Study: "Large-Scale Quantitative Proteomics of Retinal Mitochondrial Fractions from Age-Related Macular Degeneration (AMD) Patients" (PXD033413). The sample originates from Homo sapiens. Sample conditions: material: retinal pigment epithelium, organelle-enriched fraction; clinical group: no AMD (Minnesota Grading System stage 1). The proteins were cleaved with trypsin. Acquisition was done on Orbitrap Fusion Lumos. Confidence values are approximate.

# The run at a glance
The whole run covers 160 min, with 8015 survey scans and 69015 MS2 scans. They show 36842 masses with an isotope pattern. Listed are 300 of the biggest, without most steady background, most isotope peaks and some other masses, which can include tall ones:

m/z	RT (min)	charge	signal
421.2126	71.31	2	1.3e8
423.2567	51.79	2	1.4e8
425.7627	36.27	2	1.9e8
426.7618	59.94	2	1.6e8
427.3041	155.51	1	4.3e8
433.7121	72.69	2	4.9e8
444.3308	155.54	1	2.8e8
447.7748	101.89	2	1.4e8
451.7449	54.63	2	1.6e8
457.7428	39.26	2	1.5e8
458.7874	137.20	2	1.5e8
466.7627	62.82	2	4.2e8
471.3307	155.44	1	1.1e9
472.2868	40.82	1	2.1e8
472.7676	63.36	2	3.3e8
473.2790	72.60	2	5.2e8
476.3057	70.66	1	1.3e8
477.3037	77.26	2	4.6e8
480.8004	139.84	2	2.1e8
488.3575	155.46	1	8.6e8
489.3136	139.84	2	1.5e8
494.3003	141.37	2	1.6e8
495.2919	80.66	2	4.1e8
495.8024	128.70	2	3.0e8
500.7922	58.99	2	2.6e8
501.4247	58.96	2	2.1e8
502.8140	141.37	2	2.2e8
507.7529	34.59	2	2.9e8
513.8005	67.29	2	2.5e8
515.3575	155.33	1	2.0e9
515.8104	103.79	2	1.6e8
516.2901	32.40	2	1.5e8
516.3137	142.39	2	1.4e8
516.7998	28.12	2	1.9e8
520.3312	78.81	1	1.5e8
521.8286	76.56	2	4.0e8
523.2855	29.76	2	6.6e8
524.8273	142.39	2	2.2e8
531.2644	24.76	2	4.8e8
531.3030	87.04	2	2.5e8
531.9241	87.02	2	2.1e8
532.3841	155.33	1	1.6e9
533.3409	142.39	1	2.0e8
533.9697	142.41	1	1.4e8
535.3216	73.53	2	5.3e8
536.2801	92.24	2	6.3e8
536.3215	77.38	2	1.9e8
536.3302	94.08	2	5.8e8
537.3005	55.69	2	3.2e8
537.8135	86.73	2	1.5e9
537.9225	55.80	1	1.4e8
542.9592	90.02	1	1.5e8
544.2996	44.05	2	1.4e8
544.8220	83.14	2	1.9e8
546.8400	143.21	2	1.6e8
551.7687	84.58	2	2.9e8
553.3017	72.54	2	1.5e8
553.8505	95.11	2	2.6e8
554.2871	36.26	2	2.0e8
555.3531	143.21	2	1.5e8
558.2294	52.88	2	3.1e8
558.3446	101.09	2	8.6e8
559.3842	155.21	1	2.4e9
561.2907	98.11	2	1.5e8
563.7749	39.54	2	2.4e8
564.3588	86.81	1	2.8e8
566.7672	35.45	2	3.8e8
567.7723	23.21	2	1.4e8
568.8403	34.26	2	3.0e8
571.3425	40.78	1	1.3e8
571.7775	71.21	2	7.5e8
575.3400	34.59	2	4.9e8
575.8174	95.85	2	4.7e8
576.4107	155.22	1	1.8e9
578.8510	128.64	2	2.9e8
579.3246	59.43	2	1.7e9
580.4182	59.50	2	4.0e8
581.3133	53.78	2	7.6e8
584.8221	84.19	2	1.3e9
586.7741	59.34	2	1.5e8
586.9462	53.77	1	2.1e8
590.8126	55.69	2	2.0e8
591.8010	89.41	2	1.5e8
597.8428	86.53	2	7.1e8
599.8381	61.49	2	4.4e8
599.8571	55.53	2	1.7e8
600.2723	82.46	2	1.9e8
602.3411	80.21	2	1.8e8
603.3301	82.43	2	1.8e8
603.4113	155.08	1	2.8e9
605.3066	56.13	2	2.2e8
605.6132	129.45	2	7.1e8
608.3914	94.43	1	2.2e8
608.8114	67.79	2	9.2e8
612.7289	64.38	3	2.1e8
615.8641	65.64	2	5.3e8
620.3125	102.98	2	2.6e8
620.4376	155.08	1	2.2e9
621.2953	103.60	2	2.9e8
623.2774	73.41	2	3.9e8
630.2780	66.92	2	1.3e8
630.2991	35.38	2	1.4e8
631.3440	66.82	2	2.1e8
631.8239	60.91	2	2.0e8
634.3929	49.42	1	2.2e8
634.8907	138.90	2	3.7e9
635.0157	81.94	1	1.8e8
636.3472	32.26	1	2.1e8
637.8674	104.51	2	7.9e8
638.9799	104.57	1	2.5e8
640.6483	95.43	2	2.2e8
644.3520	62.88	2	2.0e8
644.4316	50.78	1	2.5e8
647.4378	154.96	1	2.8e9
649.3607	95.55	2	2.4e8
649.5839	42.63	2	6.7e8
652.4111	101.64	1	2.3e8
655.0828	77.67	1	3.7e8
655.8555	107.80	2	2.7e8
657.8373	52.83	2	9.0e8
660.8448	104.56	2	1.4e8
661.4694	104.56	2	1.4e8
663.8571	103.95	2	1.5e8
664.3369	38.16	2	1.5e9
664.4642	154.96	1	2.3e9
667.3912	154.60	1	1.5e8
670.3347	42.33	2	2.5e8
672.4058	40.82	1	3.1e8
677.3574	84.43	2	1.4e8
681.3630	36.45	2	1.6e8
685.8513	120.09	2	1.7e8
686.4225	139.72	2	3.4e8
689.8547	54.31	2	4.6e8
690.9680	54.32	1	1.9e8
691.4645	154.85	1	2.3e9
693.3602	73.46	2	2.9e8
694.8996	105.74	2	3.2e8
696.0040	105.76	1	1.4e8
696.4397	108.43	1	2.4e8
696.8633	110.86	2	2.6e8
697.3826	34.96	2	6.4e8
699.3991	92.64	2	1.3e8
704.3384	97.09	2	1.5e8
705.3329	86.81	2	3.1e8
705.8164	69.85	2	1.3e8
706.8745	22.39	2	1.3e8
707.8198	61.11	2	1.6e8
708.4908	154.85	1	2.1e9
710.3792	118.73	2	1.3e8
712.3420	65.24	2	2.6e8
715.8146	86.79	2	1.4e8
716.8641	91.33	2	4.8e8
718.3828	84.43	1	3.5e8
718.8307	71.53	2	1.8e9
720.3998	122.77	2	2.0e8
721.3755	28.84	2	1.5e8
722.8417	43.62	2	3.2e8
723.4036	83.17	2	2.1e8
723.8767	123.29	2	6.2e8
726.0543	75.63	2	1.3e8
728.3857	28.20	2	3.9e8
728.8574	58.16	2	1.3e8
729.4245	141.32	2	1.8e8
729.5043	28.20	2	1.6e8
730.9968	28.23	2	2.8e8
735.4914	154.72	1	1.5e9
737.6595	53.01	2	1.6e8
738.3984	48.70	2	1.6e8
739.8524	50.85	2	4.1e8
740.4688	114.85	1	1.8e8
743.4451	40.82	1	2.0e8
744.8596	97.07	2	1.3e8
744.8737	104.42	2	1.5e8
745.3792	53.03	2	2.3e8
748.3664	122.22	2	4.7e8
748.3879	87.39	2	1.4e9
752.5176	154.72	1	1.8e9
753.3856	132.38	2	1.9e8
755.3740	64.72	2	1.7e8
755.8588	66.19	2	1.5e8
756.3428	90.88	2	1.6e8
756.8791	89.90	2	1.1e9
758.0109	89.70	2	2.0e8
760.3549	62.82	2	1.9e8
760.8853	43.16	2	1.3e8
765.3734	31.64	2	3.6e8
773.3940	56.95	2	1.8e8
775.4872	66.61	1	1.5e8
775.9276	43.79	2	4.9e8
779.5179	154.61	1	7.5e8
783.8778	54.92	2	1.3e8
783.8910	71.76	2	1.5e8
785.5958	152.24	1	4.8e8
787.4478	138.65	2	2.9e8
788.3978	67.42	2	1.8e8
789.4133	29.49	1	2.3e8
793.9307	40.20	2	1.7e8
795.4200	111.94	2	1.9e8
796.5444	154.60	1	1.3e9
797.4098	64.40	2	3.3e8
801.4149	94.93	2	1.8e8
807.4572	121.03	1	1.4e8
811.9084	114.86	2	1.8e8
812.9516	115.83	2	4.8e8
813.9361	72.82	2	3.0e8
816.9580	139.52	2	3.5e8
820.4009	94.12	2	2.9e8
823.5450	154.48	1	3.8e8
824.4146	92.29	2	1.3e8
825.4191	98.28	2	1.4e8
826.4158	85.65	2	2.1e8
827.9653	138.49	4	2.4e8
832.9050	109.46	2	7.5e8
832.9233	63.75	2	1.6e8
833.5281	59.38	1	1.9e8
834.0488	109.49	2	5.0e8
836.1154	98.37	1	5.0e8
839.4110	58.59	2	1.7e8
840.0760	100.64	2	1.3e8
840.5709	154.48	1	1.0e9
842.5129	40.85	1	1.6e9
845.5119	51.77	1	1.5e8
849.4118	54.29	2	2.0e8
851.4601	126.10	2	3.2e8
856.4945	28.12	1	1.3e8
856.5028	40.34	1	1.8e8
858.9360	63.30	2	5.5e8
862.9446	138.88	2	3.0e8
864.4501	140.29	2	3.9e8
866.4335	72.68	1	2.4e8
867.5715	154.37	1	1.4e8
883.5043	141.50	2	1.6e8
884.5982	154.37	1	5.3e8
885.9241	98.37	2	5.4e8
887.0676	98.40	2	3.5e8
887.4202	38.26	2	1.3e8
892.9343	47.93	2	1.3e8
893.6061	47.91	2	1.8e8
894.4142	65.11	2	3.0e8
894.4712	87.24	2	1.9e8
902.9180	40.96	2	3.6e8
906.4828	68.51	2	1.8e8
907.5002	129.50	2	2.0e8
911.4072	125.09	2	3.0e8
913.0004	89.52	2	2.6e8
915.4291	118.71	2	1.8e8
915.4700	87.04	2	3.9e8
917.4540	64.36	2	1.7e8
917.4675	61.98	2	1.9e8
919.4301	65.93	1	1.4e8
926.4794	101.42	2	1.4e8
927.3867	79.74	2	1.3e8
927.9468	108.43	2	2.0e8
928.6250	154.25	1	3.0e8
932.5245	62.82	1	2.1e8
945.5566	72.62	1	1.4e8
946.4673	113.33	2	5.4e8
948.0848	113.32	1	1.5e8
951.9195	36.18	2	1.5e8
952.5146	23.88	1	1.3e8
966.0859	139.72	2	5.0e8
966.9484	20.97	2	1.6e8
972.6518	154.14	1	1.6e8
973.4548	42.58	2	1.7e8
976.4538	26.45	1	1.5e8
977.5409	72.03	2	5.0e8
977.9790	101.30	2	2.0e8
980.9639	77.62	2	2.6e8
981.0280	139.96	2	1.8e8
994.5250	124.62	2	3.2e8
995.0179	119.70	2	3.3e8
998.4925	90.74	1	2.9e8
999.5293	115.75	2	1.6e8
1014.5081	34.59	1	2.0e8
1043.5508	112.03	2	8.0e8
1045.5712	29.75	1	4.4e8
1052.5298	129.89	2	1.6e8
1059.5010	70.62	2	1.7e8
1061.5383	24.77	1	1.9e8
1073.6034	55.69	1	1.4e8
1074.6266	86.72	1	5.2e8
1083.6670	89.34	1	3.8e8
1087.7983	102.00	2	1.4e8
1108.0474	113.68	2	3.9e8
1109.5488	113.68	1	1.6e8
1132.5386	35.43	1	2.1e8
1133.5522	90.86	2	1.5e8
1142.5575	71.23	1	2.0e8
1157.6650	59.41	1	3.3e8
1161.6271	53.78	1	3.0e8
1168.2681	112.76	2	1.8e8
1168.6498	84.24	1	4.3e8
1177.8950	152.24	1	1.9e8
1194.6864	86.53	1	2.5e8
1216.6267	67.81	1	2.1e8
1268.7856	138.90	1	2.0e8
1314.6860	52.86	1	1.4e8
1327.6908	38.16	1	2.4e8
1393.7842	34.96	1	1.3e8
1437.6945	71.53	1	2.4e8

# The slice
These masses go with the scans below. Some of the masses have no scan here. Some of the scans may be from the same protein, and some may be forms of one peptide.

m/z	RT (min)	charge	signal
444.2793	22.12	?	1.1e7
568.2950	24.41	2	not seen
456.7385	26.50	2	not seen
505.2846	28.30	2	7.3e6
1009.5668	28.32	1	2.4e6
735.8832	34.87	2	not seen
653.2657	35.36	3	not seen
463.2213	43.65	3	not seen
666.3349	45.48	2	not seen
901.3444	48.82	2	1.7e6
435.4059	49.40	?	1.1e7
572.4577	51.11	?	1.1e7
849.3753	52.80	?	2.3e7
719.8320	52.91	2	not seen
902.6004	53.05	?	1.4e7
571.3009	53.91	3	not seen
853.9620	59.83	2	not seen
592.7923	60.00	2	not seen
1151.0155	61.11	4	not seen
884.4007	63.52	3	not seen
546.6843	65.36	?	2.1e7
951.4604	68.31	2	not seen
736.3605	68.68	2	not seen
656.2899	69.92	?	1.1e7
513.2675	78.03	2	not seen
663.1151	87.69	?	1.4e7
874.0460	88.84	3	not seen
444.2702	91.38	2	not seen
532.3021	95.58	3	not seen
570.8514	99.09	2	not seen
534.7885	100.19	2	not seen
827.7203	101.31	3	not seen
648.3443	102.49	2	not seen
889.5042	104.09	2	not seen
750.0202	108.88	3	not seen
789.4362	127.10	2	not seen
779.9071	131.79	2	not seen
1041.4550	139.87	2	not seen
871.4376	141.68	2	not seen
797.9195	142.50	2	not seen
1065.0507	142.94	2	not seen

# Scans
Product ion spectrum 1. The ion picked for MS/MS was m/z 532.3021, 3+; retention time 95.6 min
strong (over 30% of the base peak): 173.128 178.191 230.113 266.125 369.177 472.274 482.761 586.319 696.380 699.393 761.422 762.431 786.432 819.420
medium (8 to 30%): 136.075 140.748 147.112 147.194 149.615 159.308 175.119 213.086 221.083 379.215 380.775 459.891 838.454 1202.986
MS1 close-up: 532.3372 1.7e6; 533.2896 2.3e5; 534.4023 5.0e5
First choice: QHIIFGISLNPEVK
Confidence: 99%
Protein: Low-density lipoprotein receptor-related protein 2 (LRP2, P98164)
Labelled peaks:
147.112 → y1
472.274 → y4
586.319 → y5
699.393 → y6
786.432 → y7
266.125 → b2
696.380 → b6

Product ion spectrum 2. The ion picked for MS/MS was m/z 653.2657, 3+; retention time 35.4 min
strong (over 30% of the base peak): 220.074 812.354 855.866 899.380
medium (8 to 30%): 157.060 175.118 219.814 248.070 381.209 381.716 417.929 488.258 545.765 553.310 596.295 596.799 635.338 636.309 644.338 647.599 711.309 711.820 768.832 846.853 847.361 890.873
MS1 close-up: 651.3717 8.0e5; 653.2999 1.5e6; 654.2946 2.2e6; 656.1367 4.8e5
First choice: C[Carbamidomethyl]SSSDDDTDVDMEGLRR
Confidence: 99%
Protein: Pre-B-cell leukemia transcription factor-interacting protein 1 (PBXIP1, Q96AQ6)
Labelled peaks:
175.118 → y1
381.209 → y6 2+
488.258 → y8 2+
545.765 → y9 2+
596.295 → y10 2+
711.309 → y12 2+
768.832 → y13 2+
812.354 → y14 2+
855.866 → y15 2+
899.380 → y16 2+
248.070 → b2
846.853 → y15-H2O 2+
847.361 → y15-NH3 2+
890.873 → y16-NH3 2+
220.074 → a2
647.599 → p-NH3 3+
596.799 → y10 2+ isotope

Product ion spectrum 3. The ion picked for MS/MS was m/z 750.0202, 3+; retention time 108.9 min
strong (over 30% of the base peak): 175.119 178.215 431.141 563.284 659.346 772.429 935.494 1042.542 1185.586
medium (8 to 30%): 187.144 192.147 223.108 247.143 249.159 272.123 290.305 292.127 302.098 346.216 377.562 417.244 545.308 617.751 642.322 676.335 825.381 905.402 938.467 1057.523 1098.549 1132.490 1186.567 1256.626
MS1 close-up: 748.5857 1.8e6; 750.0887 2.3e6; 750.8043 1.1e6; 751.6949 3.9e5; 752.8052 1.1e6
First choice: AAEYQLNDSASYYLNQLER
Confidence: 99%
Protein: Guanine nucleotide-binding protein G(t) subunit alpha-2 (GNAT2, P19087)
Labelled peaks:
175.119 → y1
417.244 → y3
545.308 → y4
659.346 → y5
772.429 → y6
935.494 → y7
1098.549 → y8
1185.586 → y9
1256.626 → y10
272.123 → b3
676.335 → b6
905.402 → b8
642.322 → y5-NH3
1132.490 → b11-H2O
292.127 → int(YQ)

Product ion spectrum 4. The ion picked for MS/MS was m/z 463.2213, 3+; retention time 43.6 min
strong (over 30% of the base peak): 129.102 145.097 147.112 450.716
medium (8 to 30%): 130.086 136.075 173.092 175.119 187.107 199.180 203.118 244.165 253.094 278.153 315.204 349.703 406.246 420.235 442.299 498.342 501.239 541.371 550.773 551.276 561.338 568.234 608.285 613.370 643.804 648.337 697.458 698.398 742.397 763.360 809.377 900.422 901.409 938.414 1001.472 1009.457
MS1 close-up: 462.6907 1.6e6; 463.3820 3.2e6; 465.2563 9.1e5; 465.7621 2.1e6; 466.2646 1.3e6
First choice: TADVTHDLQEMK
Confidence: 99%
Protein: Solute carrier family 2, facilitated glucose transporter member 1 (SLC2A1, P11166)
Labelled peaks:
147.112 → y1
278.153 → y2
648.337 → y5
763.360 → y6
900.422 → y7
450.716 → y7 2+
1001.472 → y8
501.239 → y8 2+
550.773 → y9 2+
608.285 → y10 2+
643.804 → y11 2+
173.092 → b2
129.102 → y1-H2O
130.086 → y1-NH3
145.097 → a2
253.094 → int(HD)
551.276 → y9 2+ isotope

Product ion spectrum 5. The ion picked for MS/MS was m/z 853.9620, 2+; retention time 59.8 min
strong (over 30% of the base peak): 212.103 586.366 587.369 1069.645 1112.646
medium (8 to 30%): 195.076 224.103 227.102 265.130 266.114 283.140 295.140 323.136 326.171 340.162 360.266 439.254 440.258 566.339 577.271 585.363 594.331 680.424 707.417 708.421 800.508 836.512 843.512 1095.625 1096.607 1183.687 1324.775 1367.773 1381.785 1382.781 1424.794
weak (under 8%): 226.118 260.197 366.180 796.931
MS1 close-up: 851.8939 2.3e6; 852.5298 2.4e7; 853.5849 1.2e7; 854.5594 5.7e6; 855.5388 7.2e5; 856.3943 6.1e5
First choice: NPAGPSAPATPR[Deamidated]TSLLR
Confidence: 40%
Protein: Sodium- and chloride-dependent GABA transporter 2 (SLC6A13, Q9NSD5), if the peptide is right
Labelled peaks:
843.512 → y7
1112.646 → y10
1183.687 → y11
1367.773 → y13
1424.794 → y14
796.931 → y16 2+
212.103 → b2
283.140 → b3
340.162 → b4
1095.625 → y10-NH3
195.076 → b2-NH3
265.130 → b3-H2O
266.114 → b3-NH3
323.136 → b4-NH3
577.271 → b7-H2O
226.118 → int(PAG)

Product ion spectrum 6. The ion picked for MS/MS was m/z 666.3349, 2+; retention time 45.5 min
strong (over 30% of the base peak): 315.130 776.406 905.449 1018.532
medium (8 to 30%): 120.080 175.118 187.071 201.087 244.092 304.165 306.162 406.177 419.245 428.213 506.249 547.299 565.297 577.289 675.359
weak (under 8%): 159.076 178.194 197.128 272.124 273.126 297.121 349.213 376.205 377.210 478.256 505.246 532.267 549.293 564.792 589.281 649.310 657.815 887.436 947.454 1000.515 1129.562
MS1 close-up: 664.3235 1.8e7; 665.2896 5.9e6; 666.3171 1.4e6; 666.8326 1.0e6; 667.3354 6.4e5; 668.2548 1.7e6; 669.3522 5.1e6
First choice: unknown
A peptide near this m/z would explain some peaks: ADQIETQQLMR, charge 2, m/z 666.83; its peaks: y1 175.118, b2 187.071, b3 315.130, y3 419.245, b4 428.213, y4 547.299, y5 675.359, y6 776.406, y7 905.449, y8 1018.532

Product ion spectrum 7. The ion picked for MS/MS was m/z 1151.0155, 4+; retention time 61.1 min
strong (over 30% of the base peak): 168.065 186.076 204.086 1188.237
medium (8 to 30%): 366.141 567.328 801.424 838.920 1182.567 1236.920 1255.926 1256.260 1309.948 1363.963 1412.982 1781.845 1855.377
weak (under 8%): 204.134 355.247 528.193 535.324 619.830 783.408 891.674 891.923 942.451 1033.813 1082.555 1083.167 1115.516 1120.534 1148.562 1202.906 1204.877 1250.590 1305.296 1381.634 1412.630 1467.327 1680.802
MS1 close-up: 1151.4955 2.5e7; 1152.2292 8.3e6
First choice: VVRPDSELGERPPEDN[Glycan:HexNAc3Hex3Fuc1]QSFQYDHEAFLGK
Confidence: 90%
Protein: Reticulocalbin-1 (RCN1, Q15293)
Labelled peaks:
204.134 → y2
535.324 → y5
801.424 → y7
355.247 → b3
567.328 → b5
783.408 → b7
1082.555 → b10
619.830 → b11 2+
838.920 → b15 2+
168.065 → HexNAc-2H2O
186.076 → HexNAc-H2O
204.086 → HexNAc
366.141 → HexHexNAc
528.193 → Hex2HexNAc
1120.534 → Y0 3+
1188.237 → Y1 3+
1236.920 → Y1+Fuc 3+
1255.926 → Y2 3+
1309.948 → Y3 3+
1363.963 → Y4 3+
1781.845 → Y1 2+
1256.260 → Y2 3+ isotope

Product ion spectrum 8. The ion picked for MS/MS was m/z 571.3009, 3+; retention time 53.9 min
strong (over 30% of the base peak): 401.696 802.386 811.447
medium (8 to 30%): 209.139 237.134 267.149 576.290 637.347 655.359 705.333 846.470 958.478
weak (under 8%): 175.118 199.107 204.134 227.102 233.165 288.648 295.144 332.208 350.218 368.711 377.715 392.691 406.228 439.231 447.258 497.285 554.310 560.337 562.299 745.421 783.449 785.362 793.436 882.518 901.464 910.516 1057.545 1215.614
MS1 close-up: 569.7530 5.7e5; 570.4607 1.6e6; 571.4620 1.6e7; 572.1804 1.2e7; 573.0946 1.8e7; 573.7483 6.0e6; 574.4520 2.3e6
First choice: HVLFGTVGVPEHTYR
Confidence: 99%
Protein: Thy-1 membrane glycoprotein (THY1, P04216)
Labelled peaks:
175.118 → y1
439.231 → y3
576.290 → y4
288.648 → y4 2+
705.333 → y5
802.386 → y6
401.696 → y6 2+
958.478 → y8
1057.545 → y9
1215.614 → y11
237.134 → b2
350.218 → b3
497.285 → b4
554.310 → b5
655.359 → b6
377.715 → b7 2+
811.447 → b8
406.228 → b8 2+
910.516 → b9
785.362 → y6-NH3
392.691 → y6-H2O 2+
332.208 → b3-H2O
368.711 → b7-H2O 2+
793.436 → b8-H2O
209.139 → a2
783.449 → a8
882.518 → a9
199.107 → int(PE-CO)
227.102 → int(PE)

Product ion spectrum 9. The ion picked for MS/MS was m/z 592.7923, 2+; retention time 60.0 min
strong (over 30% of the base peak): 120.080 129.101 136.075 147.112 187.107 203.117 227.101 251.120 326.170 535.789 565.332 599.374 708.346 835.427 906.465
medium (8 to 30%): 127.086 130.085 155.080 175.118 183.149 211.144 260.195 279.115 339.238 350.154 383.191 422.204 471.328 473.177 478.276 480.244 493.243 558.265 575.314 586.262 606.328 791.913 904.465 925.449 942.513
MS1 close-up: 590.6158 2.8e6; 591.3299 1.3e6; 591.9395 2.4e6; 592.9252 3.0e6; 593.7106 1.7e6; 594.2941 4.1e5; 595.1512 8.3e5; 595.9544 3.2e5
First choice: FMATQIASGMK
Confidence: 99%
Protein: Discoidin domain-containing receptor 2 (DDR2, Q16832)
Labelled peaks:
147.112 → y1
422.204 → y4
493.243 → y5
606.328 → y6
835.427 → y8
906.465 → y9
279.115 → b2
350.154 → b3
129.101 → y1-H2O
130.085 → y1-NH3
251.120 → a2
120.080 → immonium F

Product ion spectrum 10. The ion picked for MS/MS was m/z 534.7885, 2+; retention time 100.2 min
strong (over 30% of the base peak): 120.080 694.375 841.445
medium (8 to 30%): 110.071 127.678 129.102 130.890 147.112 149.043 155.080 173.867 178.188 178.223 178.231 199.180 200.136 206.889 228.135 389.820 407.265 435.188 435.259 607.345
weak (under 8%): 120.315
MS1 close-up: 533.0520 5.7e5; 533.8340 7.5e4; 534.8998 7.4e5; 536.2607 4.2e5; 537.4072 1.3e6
First choice: GGIFSAEFLK
Confidence: 99%
Protein: BCL2/adenovirus E1B 19 kDa protein-interacting protein 3 (BNIP3, Q12983) (or a close relative)
Labelled peaks:
147.112 → y1
407.265 → y3
607.345 → y5
694.375 → y6
841.445 → y7
228.135 → b3
129.102 → y1-H2O
200.136 → a3
435.188 → int(FSAE)
120.080 → immonium F

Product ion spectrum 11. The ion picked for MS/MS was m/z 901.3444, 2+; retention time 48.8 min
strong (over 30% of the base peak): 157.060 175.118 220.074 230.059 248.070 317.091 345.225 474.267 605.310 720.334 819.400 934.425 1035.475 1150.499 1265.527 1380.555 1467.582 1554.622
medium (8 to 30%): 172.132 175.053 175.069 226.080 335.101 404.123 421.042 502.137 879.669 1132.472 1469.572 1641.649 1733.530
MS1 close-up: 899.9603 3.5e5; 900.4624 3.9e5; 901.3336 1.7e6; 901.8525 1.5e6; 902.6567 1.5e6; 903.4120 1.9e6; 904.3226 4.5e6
First choice: C[Carbamidomethyl]SSSDDDTDVDMEGLR
Confidence: 99%
Protein: Pre-B-cell leukemia transcription factor-interacting protein 1 (PBXIP1, Q96AQ6)
Labelled peaks:
175.118 → y1
345.225 → y3
474.267 → y4
605.310 → y5
720.334 → y6
819.400 → y7
934.425 → y8
1035.475 → y9
1150.499 → y10
1265.527 → y11
1380.555 → y12
1467.582 → y13
1554.622 → y14
1641.649 → y15
248.070 → b2
335.101 → b3
230.059 → b2-H2O
317.091 → b3-H2O
404.123 → b4-H2O
220.074 → a2
157.060 → int(SS-H2O)
175.069 → int(SS)

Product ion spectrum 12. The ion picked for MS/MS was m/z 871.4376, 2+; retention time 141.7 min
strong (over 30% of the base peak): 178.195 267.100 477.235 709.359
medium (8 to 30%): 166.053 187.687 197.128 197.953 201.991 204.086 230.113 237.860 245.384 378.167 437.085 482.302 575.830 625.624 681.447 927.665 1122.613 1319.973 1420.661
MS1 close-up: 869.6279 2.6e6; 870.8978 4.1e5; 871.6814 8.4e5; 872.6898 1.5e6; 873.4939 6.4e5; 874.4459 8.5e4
First choice: DVYVVTDQIPVFVTM[Oxidation]
Confidence: 90%
Protein: Transmembrane glycoprotein NMB (GPNMB, Q14956)
Labelled peaks:
166.053 → y1
267.100 → y2
709.359 → y6
378.167 → b3
477.235 → b4

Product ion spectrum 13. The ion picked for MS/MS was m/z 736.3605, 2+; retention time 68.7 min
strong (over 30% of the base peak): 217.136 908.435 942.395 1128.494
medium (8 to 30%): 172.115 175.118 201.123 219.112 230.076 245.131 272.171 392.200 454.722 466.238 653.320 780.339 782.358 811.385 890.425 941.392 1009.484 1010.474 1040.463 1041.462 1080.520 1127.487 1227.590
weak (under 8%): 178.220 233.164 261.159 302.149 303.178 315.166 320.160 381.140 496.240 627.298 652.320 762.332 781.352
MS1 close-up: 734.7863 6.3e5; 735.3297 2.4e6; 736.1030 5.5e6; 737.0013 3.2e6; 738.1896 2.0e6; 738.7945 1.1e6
First choice: MLFATPPSSTYEK
Confidence: 99%
Protein: Regulator of microtubule dynamics protein 1 (RMDN1, Q96DB5)
Labelled peaks:
627.298 → y5
811.385 → y7
908.435 → y8
454.722 → y8 2+
1009.484 → y9
1080.520 → y10
1227.590 → y11
245.131 → b2
392.200 → b3
890.425 → y8-H2O
496.240 → y9-H2O 2+
217.136 → a2
219.112 → int(FA)
233.164 → int(LF-CO)
261.159 → int(LF)
302.149 → int(FAT-H2O)
320.160 → int(FAT)

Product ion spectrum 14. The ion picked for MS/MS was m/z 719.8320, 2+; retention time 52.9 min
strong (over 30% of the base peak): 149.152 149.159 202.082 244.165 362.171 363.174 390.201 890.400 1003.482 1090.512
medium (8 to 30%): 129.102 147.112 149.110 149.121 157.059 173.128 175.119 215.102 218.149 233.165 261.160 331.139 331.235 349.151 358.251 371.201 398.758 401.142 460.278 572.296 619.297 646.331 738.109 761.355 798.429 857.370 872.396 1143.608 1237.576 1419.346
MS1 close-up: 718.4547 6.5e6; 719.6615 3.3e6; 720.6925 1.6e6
First choice: SNFSLEDFQHSK
Confidence: 99%
Protein: 3-keto-steroid reductase/17-beta-hydroxysteroid dehydrogenase 7 (HSD17B7, P56937)
Labelled peaks:
147.112 → y1
371.201 → y3
646.331 → y5
761.355 → y6
890.400 → y7
1003.482 → y8
1090.512 → y9
1237.576 → y10
619.297 → y10 2+
202.082 → b2
349.151 → b3
129.102 → y1-H2O
872.396 → y7-H2O
331.139 → b3-H2O

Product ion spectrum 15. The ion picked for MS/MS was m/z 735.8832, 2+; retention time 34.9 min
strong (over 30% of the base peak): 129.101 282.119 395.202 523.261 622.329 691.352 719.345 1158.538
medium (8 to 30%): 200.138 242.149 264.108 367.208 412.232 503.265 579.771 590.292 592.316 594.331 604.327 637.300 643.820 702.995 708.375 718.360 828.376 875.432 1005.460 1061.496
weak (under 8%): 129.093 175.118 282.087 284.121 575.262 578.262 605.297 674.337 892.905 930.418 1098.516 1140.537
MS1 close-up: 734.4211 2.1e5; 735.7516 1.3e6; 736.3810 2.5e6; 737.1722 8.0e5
First choice: LAKPGEGLDSPMGAK
Confidence: 90%
Protein: SH3 and multiple ankyrin repeat domains protein 2 (SHANK2, Q9UPX8)
Labelled peaks:
503.265 → y5
590.292 → y6
875.432 → y9
1061.496 → y11
1158.538 → y12
579.771 → y12 2+
643.820 → y13 2+
129.101 → y1-H2O
200.138 → y2-H2O
1140.537 → y12-H2O
284.121 → int(PGE)

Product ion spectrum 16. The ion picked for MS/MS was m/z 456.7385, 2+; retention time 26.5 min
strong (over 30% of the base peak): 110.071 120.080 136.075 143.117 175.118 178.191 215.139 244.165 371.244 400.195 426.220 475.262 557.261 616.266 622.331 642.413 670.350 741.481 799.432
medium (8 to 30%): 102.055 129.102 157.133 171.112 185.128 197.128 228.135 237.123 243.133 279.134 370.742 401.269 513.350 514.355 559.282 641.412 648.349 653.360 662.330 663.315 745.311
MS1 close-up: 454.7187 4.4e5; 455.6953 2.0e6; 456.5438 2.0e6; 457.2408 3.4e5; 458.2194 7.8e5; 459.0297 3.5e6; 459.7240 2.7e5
First choice: ELLMNHR
Confidence: 85%
Protein: Actin-associated protein FAM107A (FAM107A, O95990)
Labelled peaks:
175.118 → y1
426.220 → y3
557.261 → y4
279.134 → y4 2+
670.350 → y5
243.133 → b2
102.055 → a1
215.139 → a2
110.071 → immonium H

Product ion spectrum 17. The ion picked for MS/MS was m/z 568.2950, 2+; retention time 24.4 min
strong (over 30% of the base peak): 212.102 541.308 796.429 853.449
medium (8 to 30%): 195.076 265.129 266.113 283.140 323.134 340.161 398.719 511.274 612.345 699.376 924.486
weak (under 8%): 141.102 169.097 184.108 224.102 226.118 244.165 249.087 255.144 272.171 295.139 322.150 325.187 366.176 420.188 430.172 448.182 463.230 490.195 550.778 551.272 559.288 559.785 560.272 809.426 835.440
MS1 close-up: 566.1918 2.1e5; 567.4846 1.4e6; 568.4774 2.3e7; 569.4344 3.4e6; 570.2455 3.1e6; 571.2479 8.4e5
First choice: NPAGPSAPATPR
Confidence: 99%
Protein: Sodium- and chloride-dependent GABA transporter 2 (SLC6A13, Q9NSD5)
Labelled peaks:
272.171 → y2
541.308 → y5
612.345 → y6
699.376 → y7
796.429 → y8
398.719 → y8 2+
853.449 → y9
924.486 → y10
511.274 → y11 2+
212.102 → b2
283.140 → b3
340.161 → b4
835.440 → y9-H2O
195.076 → b2-NH3
265.129 → b3-H2O
266.113 → b3-NH3
322.150 → b4-H2O
323.134 → b4-NH3
420.188 → b5-NH3
184.108 → a2
255.144 → a3
559.288 → p-H2O 2+
559.785 → p-NH3 2+
141.102 → int(PA-CO)
169.097 → int(PA)
226.118 → int(PAG)

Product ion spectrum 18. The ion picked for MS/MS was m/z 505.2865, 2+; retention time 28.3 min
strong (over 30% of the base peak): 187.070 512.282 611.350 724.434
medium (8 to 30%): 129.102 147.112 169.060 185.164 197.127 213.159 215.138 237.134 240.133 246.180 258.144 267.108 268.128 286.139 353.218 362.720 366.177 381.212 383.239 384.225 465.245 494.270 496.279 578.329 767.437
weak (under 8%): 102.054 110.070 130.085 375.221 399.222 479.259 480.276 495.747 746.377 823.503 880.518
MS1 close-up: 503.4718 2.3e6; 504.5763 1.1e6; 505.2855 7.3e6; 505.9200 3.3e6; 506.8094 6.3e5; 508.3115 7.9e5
First choice: EGVLVEHVK
Confidence: 99%
Protein: Bis(5'-adenosyl)-triphosphatase ENPP4 (ENPP4, Q9Y6X5)
Labelled peaks:
147.112 → y1
246.180 → y2
383.239 → y3
512.282 → y4
611.350 → y5
724.434 → y6
362.720 → y6 2+
823.503 → y7
880.518 → y8
187.070 → b2
286.139 → b3
399.222 → b4
129.102 → y1-H2O
130.085 → y1-NH3
494.270 → y4-H2O
169.060 → b2-H2O
268.128 → b3-H2O
381.212 → b4-H2O
480.276 → b5-H2O
746.377 → b7-H2O
102.054 → a1
258.144 → a3
496.279 → p-H2O 2+
185.164 → int(VL-CO)
213.159 → int(VL)
237.134 → int(HV)
267.108 → int(EH)
366.177 → int(VEH)
465.245 → int(VEHV)
479.259 → int(LVEH)
110.070 → immonium H

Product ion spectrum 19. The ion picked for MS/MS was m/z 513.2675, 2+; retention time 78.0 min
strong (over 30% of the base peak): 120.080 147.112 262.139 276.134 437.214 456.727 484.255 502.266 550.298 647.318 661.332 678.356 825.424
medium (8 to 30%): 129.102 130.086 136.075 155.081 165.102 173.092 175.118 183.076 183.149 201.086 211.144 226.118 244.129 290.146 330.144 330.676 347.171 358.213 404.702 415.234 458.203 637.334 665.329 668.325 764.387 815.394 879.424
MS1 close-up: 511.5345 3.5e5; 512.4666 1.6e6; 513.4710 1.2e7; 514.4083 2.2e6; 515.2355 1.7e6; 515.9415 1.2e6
First choice: LPKDFYDK
Confidence: 70%
Protein: Cytoskeleton-associated protein 5 (CKAP5, Q14008), if the peptide is right
Labelled peaks:
147.112 → y1
262.139 → y2
815.394 → y6
456.727 → y7 2+
211.144 → b2
879.424 → b7
129.102 → y1-H2O
130.086 → y1-NH3
244.129 → y2-H2O
183.149 → a2
120.080 → immonium F
136.075 → immonium Y
Further peaks fit a co-eluting peptide: EAFQLFDR, charge 2, m/z 513.26; its peaks: y1 175.118, b2 201.086, y2 290.146, y3 437.214, y4 550.298, y5 678.356, y6 825.424

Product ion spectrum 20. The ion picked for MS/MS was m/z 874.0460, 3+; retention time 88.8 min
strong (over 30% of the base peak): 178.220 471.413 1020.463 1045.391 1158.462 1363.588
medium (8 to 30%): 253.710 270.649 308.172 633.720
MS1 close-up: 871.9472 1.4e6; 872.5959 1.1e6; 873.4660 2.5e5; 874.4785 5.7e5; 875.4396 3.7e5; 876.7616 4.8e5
First choice: AMAHESSESDLVDDISQDLDNNSK
Confidence: 60%
Protein: Transient receptor potential cation channel subfamily M member 1 (TRPM1, Q7Z4N2), if the peptide is right
Labelled peaks:
1020.463 → y9
1363.588 → y12
1045.391 → b10
1158.462 → b11

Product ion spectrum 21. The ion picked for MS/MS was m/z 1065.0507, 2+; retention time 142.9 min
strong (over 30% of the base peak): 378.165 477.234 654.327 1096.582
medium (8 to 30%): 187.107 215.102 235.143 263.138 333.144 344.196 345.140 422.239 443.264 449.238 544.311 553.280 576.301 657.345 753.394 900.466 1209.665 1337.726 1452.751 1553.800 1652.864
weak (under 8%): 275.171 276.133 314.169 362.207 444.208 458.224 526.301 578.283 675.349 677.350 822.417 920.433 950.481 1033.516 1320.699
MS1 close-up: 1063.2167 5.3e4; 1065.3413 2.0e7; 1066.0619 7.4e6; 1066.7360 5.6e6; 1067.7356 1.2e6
Against scan 12, this peptide measures about 387.23 Da heavier. Recurring here: that scan's b3 and b4. Moved by the same mass: that scan's y1 to 553.280 (y4 here), y2 to 654.327 (y5 here), y6 to 1096.582 (y9 here).
First choice: DVYVVTDQIPVFVTMFQK
Confidence: 99%
Protein: Transmembrane glycoprotein NMB (GPNMB, Q14956)
Labelled peaks:
275.171 → y2
422.239 → y3
553.280 → y4
654.327 → y5
753.394 → y6
900.466 → y7
1096.582 → y9
1209.665 → y10
1337.726 → y11
1452.751 → y12
1553.800 → y13
1652.864 → y14
215.102 → b2
378.165 → b3
477.234 → b4
576.301 → b5
677.350 → b6
920.433 → b8
1033.516 → b9
1320.699 → y11-NH3
187.107 → a2
449.238 → a4
235.143 → int(VY-CO)
263.138 → int(VY)
276.133 → int(FQ)
344.196 → int(PVF)
345.140 → int(TDQ)
362.207 → int(VYV)
443.264 → int(PVFV)
444.208 → int(VTDQ)
458.224 → int(TDQI)
544.311 → int(PVFVT)
675.349 → int(PVFVTM)

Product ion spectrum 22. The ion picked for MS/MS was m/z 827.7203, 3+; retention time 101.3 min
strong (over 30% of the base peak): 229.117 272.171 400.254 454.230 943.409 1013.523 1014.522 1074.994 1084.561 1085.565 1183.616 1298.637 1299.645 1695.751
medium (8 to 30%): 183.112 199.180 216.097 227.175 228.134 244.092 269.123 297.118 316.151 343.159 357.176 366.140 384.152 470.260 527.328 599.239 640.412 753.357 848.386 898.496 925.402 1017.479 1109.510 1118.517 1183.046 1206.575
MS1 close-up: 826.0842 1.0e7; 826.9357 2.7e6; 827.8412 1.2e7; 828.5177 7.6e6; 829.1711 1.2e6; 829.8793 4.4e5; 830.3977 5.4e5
First choice: [Gln->pyro-Glu]-QGGASQSDKTPEELFHPLGADSQV
Confidence: 90%
Protein: Solute carrier family 2, facilitated glucose transporter member 1 (SLC2A1, P11166)
Labelled peaks:
1183.616 → y11
297.118 → b4
384.152 → b5
599.239 → b7
943.409 → b10
1695.751 → b16
848.386 → b16 2+
1017.479 → b20 2+
1074.994 → b21 2+
1118.517 → b22 2+
228.134 → y2-H2O
229.117 → y2-NH3
316.151 → y3-NH3
366.140 → b5-H2O
925.402 → b10-H2O
1109.510 → b22-H2O 2+
269.123 → a4
216.097 → int(GAS)
244.092 → int(GAD)
357.176 → int(LGAD)
454.230 → int(PLGAD)
753.357 → int(PEELFH)

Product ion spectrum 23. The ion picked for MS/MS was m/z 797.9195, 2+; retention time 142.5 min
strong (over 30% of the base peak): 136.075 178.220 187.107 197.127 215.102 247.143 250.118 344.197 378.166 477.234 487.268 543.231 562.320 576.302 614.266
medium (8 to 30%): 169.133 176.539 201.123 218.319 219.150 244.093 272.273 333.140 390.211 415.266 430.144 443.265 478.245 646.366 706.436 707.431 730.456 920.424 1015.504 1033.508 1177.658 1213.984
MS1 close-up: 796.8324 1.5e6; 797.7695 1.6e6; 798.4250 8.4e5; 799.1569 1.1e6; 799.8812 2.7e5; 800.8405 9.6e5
Against scan 21, this peptide measures about 534.26 Da lighter. Recurring here: that scan's b2, b3, b4, b5, b8 and b9. Moved by the same mass: that scan's y9 to 562.320 (y5 here).
First choice: DVYVVTDQIPVFVT
Confidence: 90%
Protein: Transmembrane glycoprotein NMB (GPNMB, Q14956)
Labelled peaks:
562.320 → y5
215.102 → b2
378.166 → b3
477.234 → b4
576.302 → b5
920.424 → b8
1033.508 → b9
201.123 → y2-H2O
1015.504 → b9-H2O
187.107 → a2
169.133 → int(PV-CO)
197.127 → int(PV)
219.150 → int(VF-CO)
244.093 → int(DQ)
247.143 → int(VF)
344.197 → int(PVF)
443.265 → int(PVFV)
136.075 → immonium Y

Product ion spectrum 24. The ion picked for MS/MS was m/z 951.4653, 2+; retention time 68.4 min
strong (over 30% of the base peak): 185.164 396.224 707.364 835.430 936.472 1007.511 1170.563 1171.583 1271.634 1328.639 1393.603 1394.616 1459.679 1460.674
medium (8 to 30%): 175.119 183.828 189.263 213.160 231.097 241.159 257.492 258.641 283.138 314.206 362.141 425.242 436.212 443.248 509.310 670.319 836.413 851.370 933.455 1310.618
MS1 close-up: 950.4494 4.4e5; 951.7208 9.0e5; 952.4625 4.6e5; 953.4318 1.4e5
First choice: LVTEMGTYATQSALSSSR
Confidence: 99%
Protein: Coatomer subunit beta (COPB1, P53618)
Labelled peaks:
175.119 → y1
436.212 → y4
707.364 → y7
835.430 → y8
936.472 → y9
1007.511 → y10
1170.563 → y11
1271.634 → y12
1328.639 → y13
1459.679 → y14
213.160 → b2
314.206 → b3
443.248 → b4
1310.618 → y13-H2O
425.242 → b4-H2O
185.164 → a2
231.097 → int(TE)
1460.674 → y14 isotope

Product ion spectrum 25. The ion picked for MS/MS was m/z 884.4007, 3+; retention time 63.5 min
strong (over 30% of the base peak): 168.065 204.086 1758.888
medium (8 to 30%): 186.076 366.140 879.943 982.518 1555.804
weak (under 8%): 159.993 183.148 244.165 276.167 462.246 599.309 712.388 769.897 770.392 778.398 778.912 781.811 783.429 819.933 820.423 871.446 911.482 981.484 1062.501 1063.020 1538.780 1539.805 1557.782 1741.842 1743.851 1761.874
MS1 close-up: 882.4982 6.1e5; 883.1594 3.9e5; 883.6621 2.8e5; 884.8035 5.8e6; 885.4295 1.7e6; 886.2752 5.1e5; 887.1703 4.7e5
First choice: SAN[Glycan:HexNAc3Hex3]STLAQALHWTR
Confidence: 90%
Protein: Lipase maturation factor 2 (LMF2, Q9BU23)
Labelled peaks:
276.167 → y2
462.246 → y3
599.309 → y4
712.388 → y5
783.429 → y6
911.482 → y7
982.518 → y8
168.065 → HexNAc-2H2O
186.076 → HexNAc-H2O
204.086 → HexNAc
366.140 → HexHexNAc
778.398 → Y0 2+
879.943 → Y1 2+
981.484 → Y2 2+
1062.501 → Y3 2+
1555.804 → Y0
1758.888 → Y1

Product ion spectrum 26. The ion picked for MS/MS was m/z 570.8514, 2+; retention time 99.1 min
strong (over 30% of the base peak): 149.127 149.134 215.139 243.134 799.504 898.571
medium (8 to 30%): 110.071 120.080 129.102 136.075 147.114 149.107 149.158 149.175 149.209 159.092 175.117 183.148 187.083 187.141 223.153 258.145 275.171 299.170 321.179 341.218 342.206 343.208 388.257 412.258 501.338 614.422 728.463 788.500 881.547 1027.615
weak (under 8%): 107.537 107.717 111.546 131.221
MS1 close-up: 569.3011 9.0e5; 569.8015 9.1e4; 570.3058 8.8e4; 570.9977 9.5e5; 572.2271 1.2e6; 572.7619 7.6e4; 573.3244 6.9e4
First choice: LEVANLLLQK
Confidence: 99%
Protein: Ankyrin-3 (ANK3, Q12955)
Labelled peaks:
147.114 → y1
275.171 → y2
388.257 → y3
501.338 → y4
614.422 → y5
728.463 → y6
799.504 → y7
898.571 → y8
1027.615 → y9
243.134 → b2
342.206 → b3
129.102 → y1-H2O
258.145 → y2-NH3
881.547 → y8-NH3
215.139 → a2
299.170 → int(ANL)
341.218 → int(NLL)
412.258 → int(ANLL)

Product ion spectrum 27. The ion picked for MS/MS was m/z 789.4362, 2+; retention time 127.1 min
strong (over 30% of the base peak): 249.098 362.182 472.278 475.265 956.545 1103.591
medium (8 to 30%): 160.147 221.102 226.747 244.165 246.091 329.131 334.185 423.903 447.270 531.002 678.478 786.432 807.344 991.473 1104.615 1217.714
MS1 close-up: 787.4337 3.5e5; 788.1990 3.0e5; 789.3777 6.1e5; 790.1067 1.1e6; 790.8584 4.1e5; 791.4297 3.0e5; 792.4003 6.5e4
Relative to scan 1, this peptide measures about 17.03 Da lighter. The peaks in common include that scan's y4 and y7. Shifted by that mass: that scan's b2 to 249.098.
First choice: [Gln->pyro-Glu]-QHIIFGISLNPEVK
Confidence: 90%
Protein: Low-density lipoprotein receptor-related protein 2 (LRP2, P98164)
Labelled peaks:
472.278 → y4
786.432 → y7
956.545 → y9
1103.591 → y10
249.098 → b2
362.182 → b3
475.265 → b4
221.102 → a2
334.185 → a3
447.270 → a4

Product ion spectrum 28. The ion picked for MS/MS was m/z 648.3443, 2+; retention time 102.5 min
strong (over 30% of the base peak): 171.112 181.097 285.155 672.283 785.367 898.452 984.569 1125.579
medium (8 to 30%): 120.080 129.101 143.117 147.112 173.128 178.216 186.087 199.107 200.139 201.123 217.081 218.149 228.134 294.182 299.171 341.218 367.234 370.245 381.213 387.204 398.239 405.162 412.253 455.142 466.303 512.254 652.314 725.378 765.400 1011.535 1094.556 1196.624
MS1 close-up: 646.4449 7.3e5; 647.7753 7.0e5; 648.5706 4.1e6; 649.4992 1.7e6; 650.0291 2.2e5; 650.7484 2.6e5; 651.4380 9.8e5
First choice: VANLLLC[Carbamidomethyl]MYAK
Confidence: 99%
Protein: Ragulator complex protein LAMTOR2 (LAMTOR2, Q9Y2Q5)
Labelled peaks:
147.112 → y1
218.149 → y2
381.213 → y3
512.254 → y4
672.283 → y5
785.367 → y6
898.452 → y7
1011.535 → y8
1125.579 → y9
1196.624 → y10
171.112 → b2
285.155 → b3
398.239 → b4
129.101 → y1-H2O
200.139 → y2-H2O
201.123 → y2-NH3
143.117 → a2
370.245 → a4
186.087 → int(AN)
228.134 → int(NL)
299.171 → int(ANL)
341.218 → int(NLL)
387.204 → int(LLC[Carbamidomethyl])
405.162 → int(LC[Carbamidomethyl]M)
412.253 → int(ANLL)
455.142 → int(C[Carbamidomethyl]MY)

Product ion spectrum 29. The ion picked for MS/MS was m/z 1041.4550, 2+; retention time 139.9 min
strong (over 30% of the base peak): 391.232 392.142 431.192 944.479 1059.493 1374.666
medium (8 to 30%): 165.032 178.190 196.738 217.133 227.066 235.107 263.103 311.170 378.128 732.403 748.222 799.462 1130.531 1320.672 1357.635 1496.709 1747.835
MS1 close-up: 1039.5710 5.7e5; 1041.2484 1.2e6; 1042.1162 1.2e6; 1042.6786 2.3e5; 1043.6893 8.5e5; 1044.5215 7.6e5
First choice: [Acetyl]-SDFDSNPFADPDLNNPFK
Confidence: 90%
Protein: Secretory carrier-associated membrane protein 1 (SCAMP1, O15126)
Labelled peaks:
391.232 → y3
732.403 → y6
944.479 → y8
1059.493 → y9
1130.531 → y10
1374.666 → y12
392.142 → b3
1357.635 → y12-NH3
227.066 → b2-H2O
235.107 → int(DF-CO)
263.103 → int(DF)
378.128 → int(DFD)
431.192 → int(PFAD)

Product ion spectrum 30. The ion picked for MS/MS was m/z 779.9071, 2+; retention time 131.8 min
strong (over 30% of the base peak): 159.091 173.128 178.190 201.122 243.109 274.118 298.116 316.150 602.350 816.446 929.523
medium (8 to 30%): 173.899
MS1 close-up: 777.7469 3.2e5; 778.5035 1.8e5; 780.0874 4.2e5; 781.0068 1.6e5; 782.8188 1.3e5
First choice: SLDWQIDVDLLNK
Confidence: 90%
Protein: 26S proteasome non-ATPase regulatory subunit 6 (PSMD6, Q15008)
Labelled peaks:
602.350 → y5
816.446 → y7
929.523 → y8
201.122 → b2
316.150 → b3
173.128 → a2
159.091 → immonium W

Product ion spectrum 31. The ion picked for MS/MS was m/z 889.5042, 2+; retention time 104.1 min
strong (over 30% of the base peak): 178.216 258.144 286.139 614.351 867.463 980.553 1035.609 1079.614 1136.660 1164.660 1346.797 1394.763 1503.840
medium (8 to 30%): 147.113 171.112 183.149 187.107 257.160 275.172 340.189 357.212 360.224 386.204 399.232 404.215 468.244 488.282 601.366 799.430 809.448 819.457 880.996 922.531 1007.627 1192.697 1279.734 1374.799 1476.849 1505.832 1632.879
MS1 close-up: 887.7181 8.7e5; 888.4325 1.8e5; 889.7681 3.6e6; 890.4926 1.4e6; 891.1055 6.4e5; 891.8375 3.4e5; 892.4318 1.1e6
First choice: EIRPALELLEPIEQK
Confidence: 99%
Protein: Rab GDP dissociation inhibitor beta (GDI2, P50395)
Labelled peaks:
147.113 → y1
275.172 → y2
404.215 → y3
614.351 → y5
399.232 → b3
809.448 → b7
922.531 → b8
1035.609 → b9
1164.660 → b10
1374.799 → b12
1503.840 → b13
257.160 → y2-H2O
258.144 → y2-NH3
386.204 → y3-H2O
1007.627 → a9
1136.660 → a10
1346.797 → a12
880.996 → p-NH3 2+
340.189 → int(LEP)
468.244 → int(PIEQ)
Further peaks fit a co-eluting peptide: GLDVDSLVIEHIQVNK, charge 2, m/z 889.98; its peaks: b2 171.112, b3 286.139, y3 360.224, y4 488.282, y5 601.366, y7 867.463, y8 980.553, y9 1079.614, y10 1192.697, y11 1279.734, y12 1394.763

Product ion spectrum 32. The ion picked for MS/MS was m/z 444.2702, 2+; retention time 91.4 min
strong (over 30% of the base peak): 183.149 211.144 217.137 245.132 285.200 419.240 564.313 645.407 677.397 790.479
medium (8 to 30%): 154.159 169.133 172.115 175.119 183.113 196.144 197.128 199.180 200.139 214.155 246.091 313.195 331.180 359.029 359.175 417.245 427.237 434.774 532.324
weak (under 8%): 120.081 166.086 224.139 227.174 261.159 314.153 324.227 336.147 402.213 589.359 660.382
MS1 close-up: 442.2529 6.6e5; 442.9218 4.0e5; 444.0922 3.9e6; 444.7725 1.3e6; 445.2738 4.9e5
First choice: PLLFLER
Confidence: 99%
Protein: E3 ubiquitin-protein ligase AMFR (AMFR, Q9UKV5)
Labelled peaks:
175.119 → y1
417.245 → y3
564.313 → y4
677.397 → y5
790.479 → y6
211.144 → b2
324.227 → b3
183.149 → a2
199.180 → int(LL-CO)
227.174 → int(LL)
261.159 → int(LF)
120.081 → immonium F

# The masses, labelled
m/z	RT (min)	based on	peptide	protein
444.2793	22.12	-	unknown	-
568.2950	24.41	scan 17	NPAGPSAPATPR	SLC6A13
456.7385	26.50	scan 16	ELLMNHR	FAM107A
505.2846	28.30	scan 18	EGVLVEHVK	ENPP4
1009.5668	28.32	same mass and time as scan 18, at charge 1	EGVLVEHVK	ENPP4
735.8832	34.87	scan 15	LAKPGEGLDSPMGAK	SHANK2
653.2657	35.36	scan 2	C[Carbamidomethyl]SSSDDDTDVDMEGLRR	PBXIP1
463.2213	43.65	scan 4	TADVTHDLQEMK	SLC2A1
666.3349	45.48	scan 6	unknown	-
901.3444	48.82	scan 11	C[Carbamidomethyl]SSSDDDTDVDMEGLR	PBXIP1
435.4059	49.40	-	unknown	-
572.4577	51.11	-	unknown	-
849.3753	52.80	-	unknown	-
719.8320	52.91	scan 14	SNFSLEDFQHSK	HSD17B7
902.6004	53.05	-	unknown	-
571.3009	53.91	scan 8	HVLFGTVGVPEHTYR	THY1
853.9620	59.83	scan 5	NPAGPSAPATPR[Deamidated]TSLLR (only a guess)	SLC6A13, if the peptide is right
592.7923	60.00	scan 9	FMATQIASGMK	DDR2
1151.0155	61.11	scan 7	VVRPDSELGERPPEDN[Glycan:HexNAc3Hex3Fuc1]QSFQYDHEAFLGK	RCN1
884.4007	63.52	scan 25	SAN[Glycan:HexNAc3Hex3]STLAQALHWTR	LMF2
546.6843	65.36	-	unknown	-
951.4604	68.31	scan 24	LVTEMGTYATQSALSSSR	COPB1
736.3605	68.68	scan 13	MLFATPPSSTYEK	RMDN1
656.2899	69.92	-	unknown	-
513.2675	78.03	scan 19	LPKDFYDK (uncertain)	CKAP5, if the peptide is right
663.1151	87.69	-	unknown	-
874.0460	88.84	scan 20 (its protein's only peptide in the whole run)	AMAHESSESDLVDDISQDLDNNSK (uncertain)	TRPM1, if the peptide is right (rests on one peptide)
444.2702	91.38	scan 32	PLLFLER	AMFR
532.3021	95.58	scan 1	QHIIFGISLNPEVK	LRP2
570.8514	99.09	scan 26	LEVANLLLQK	ANK3
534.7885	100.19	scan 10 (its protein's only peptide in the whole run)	GGIFSAEFLK	BNIP3 (or a close relative) (rests on one peptide)
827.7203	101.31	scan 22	[Gln->pyro-Glu]-QGGASQSDKTPEELFHPLGADSQV	SLC2A1
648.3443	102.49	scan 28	VANLLLC[Carbamidomethyl]MYAK	LAMTOR2
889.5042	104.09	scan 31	EIRPALELLEPIEQK	GDI2
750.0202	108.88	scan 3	AAEYQLNDSASYYLNQLER	GNAT2
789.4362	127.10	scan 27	[Gln->pyro-Glu]-QHIIFGISLNPEVK	LRP2
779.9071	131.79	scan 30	SLDWQIDVDLLNK	PSMD6
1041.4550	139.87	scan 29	[Acetyl]-SDFDSNPFADPDLNNPFK	SCAMP1
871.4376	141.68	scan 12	DVYVVTDQIPVFVTM[Oxidation]	GPNMB
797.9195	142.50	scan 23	DVYVVTDQIPVFVT	GPNMB
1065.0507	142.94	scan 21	DVYVVTDQIPVFVTMFQK	GPNMB

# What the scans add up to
- Scans 2 and 11: 2 peptides of Pre-B-cell leukemia transcription factor-interacting protein 1 (PBXIP1, Q96AQ6). These scans cover residues 145-161 of its 731 residues.
- Scans 4 and 22: 2 peptides of Solute carrier family 2, facilitated glucose transporter member 1 (SLC2A1, P11166). These scans cover residues 234-245 and 469-492 of its 492 residues.
- Scans 12, 21 and 23: 3 peptides of Transmembrane glycoprotein NMB (GPNMB, Q14956). These scans cover residues 228-245 of its 572 residues.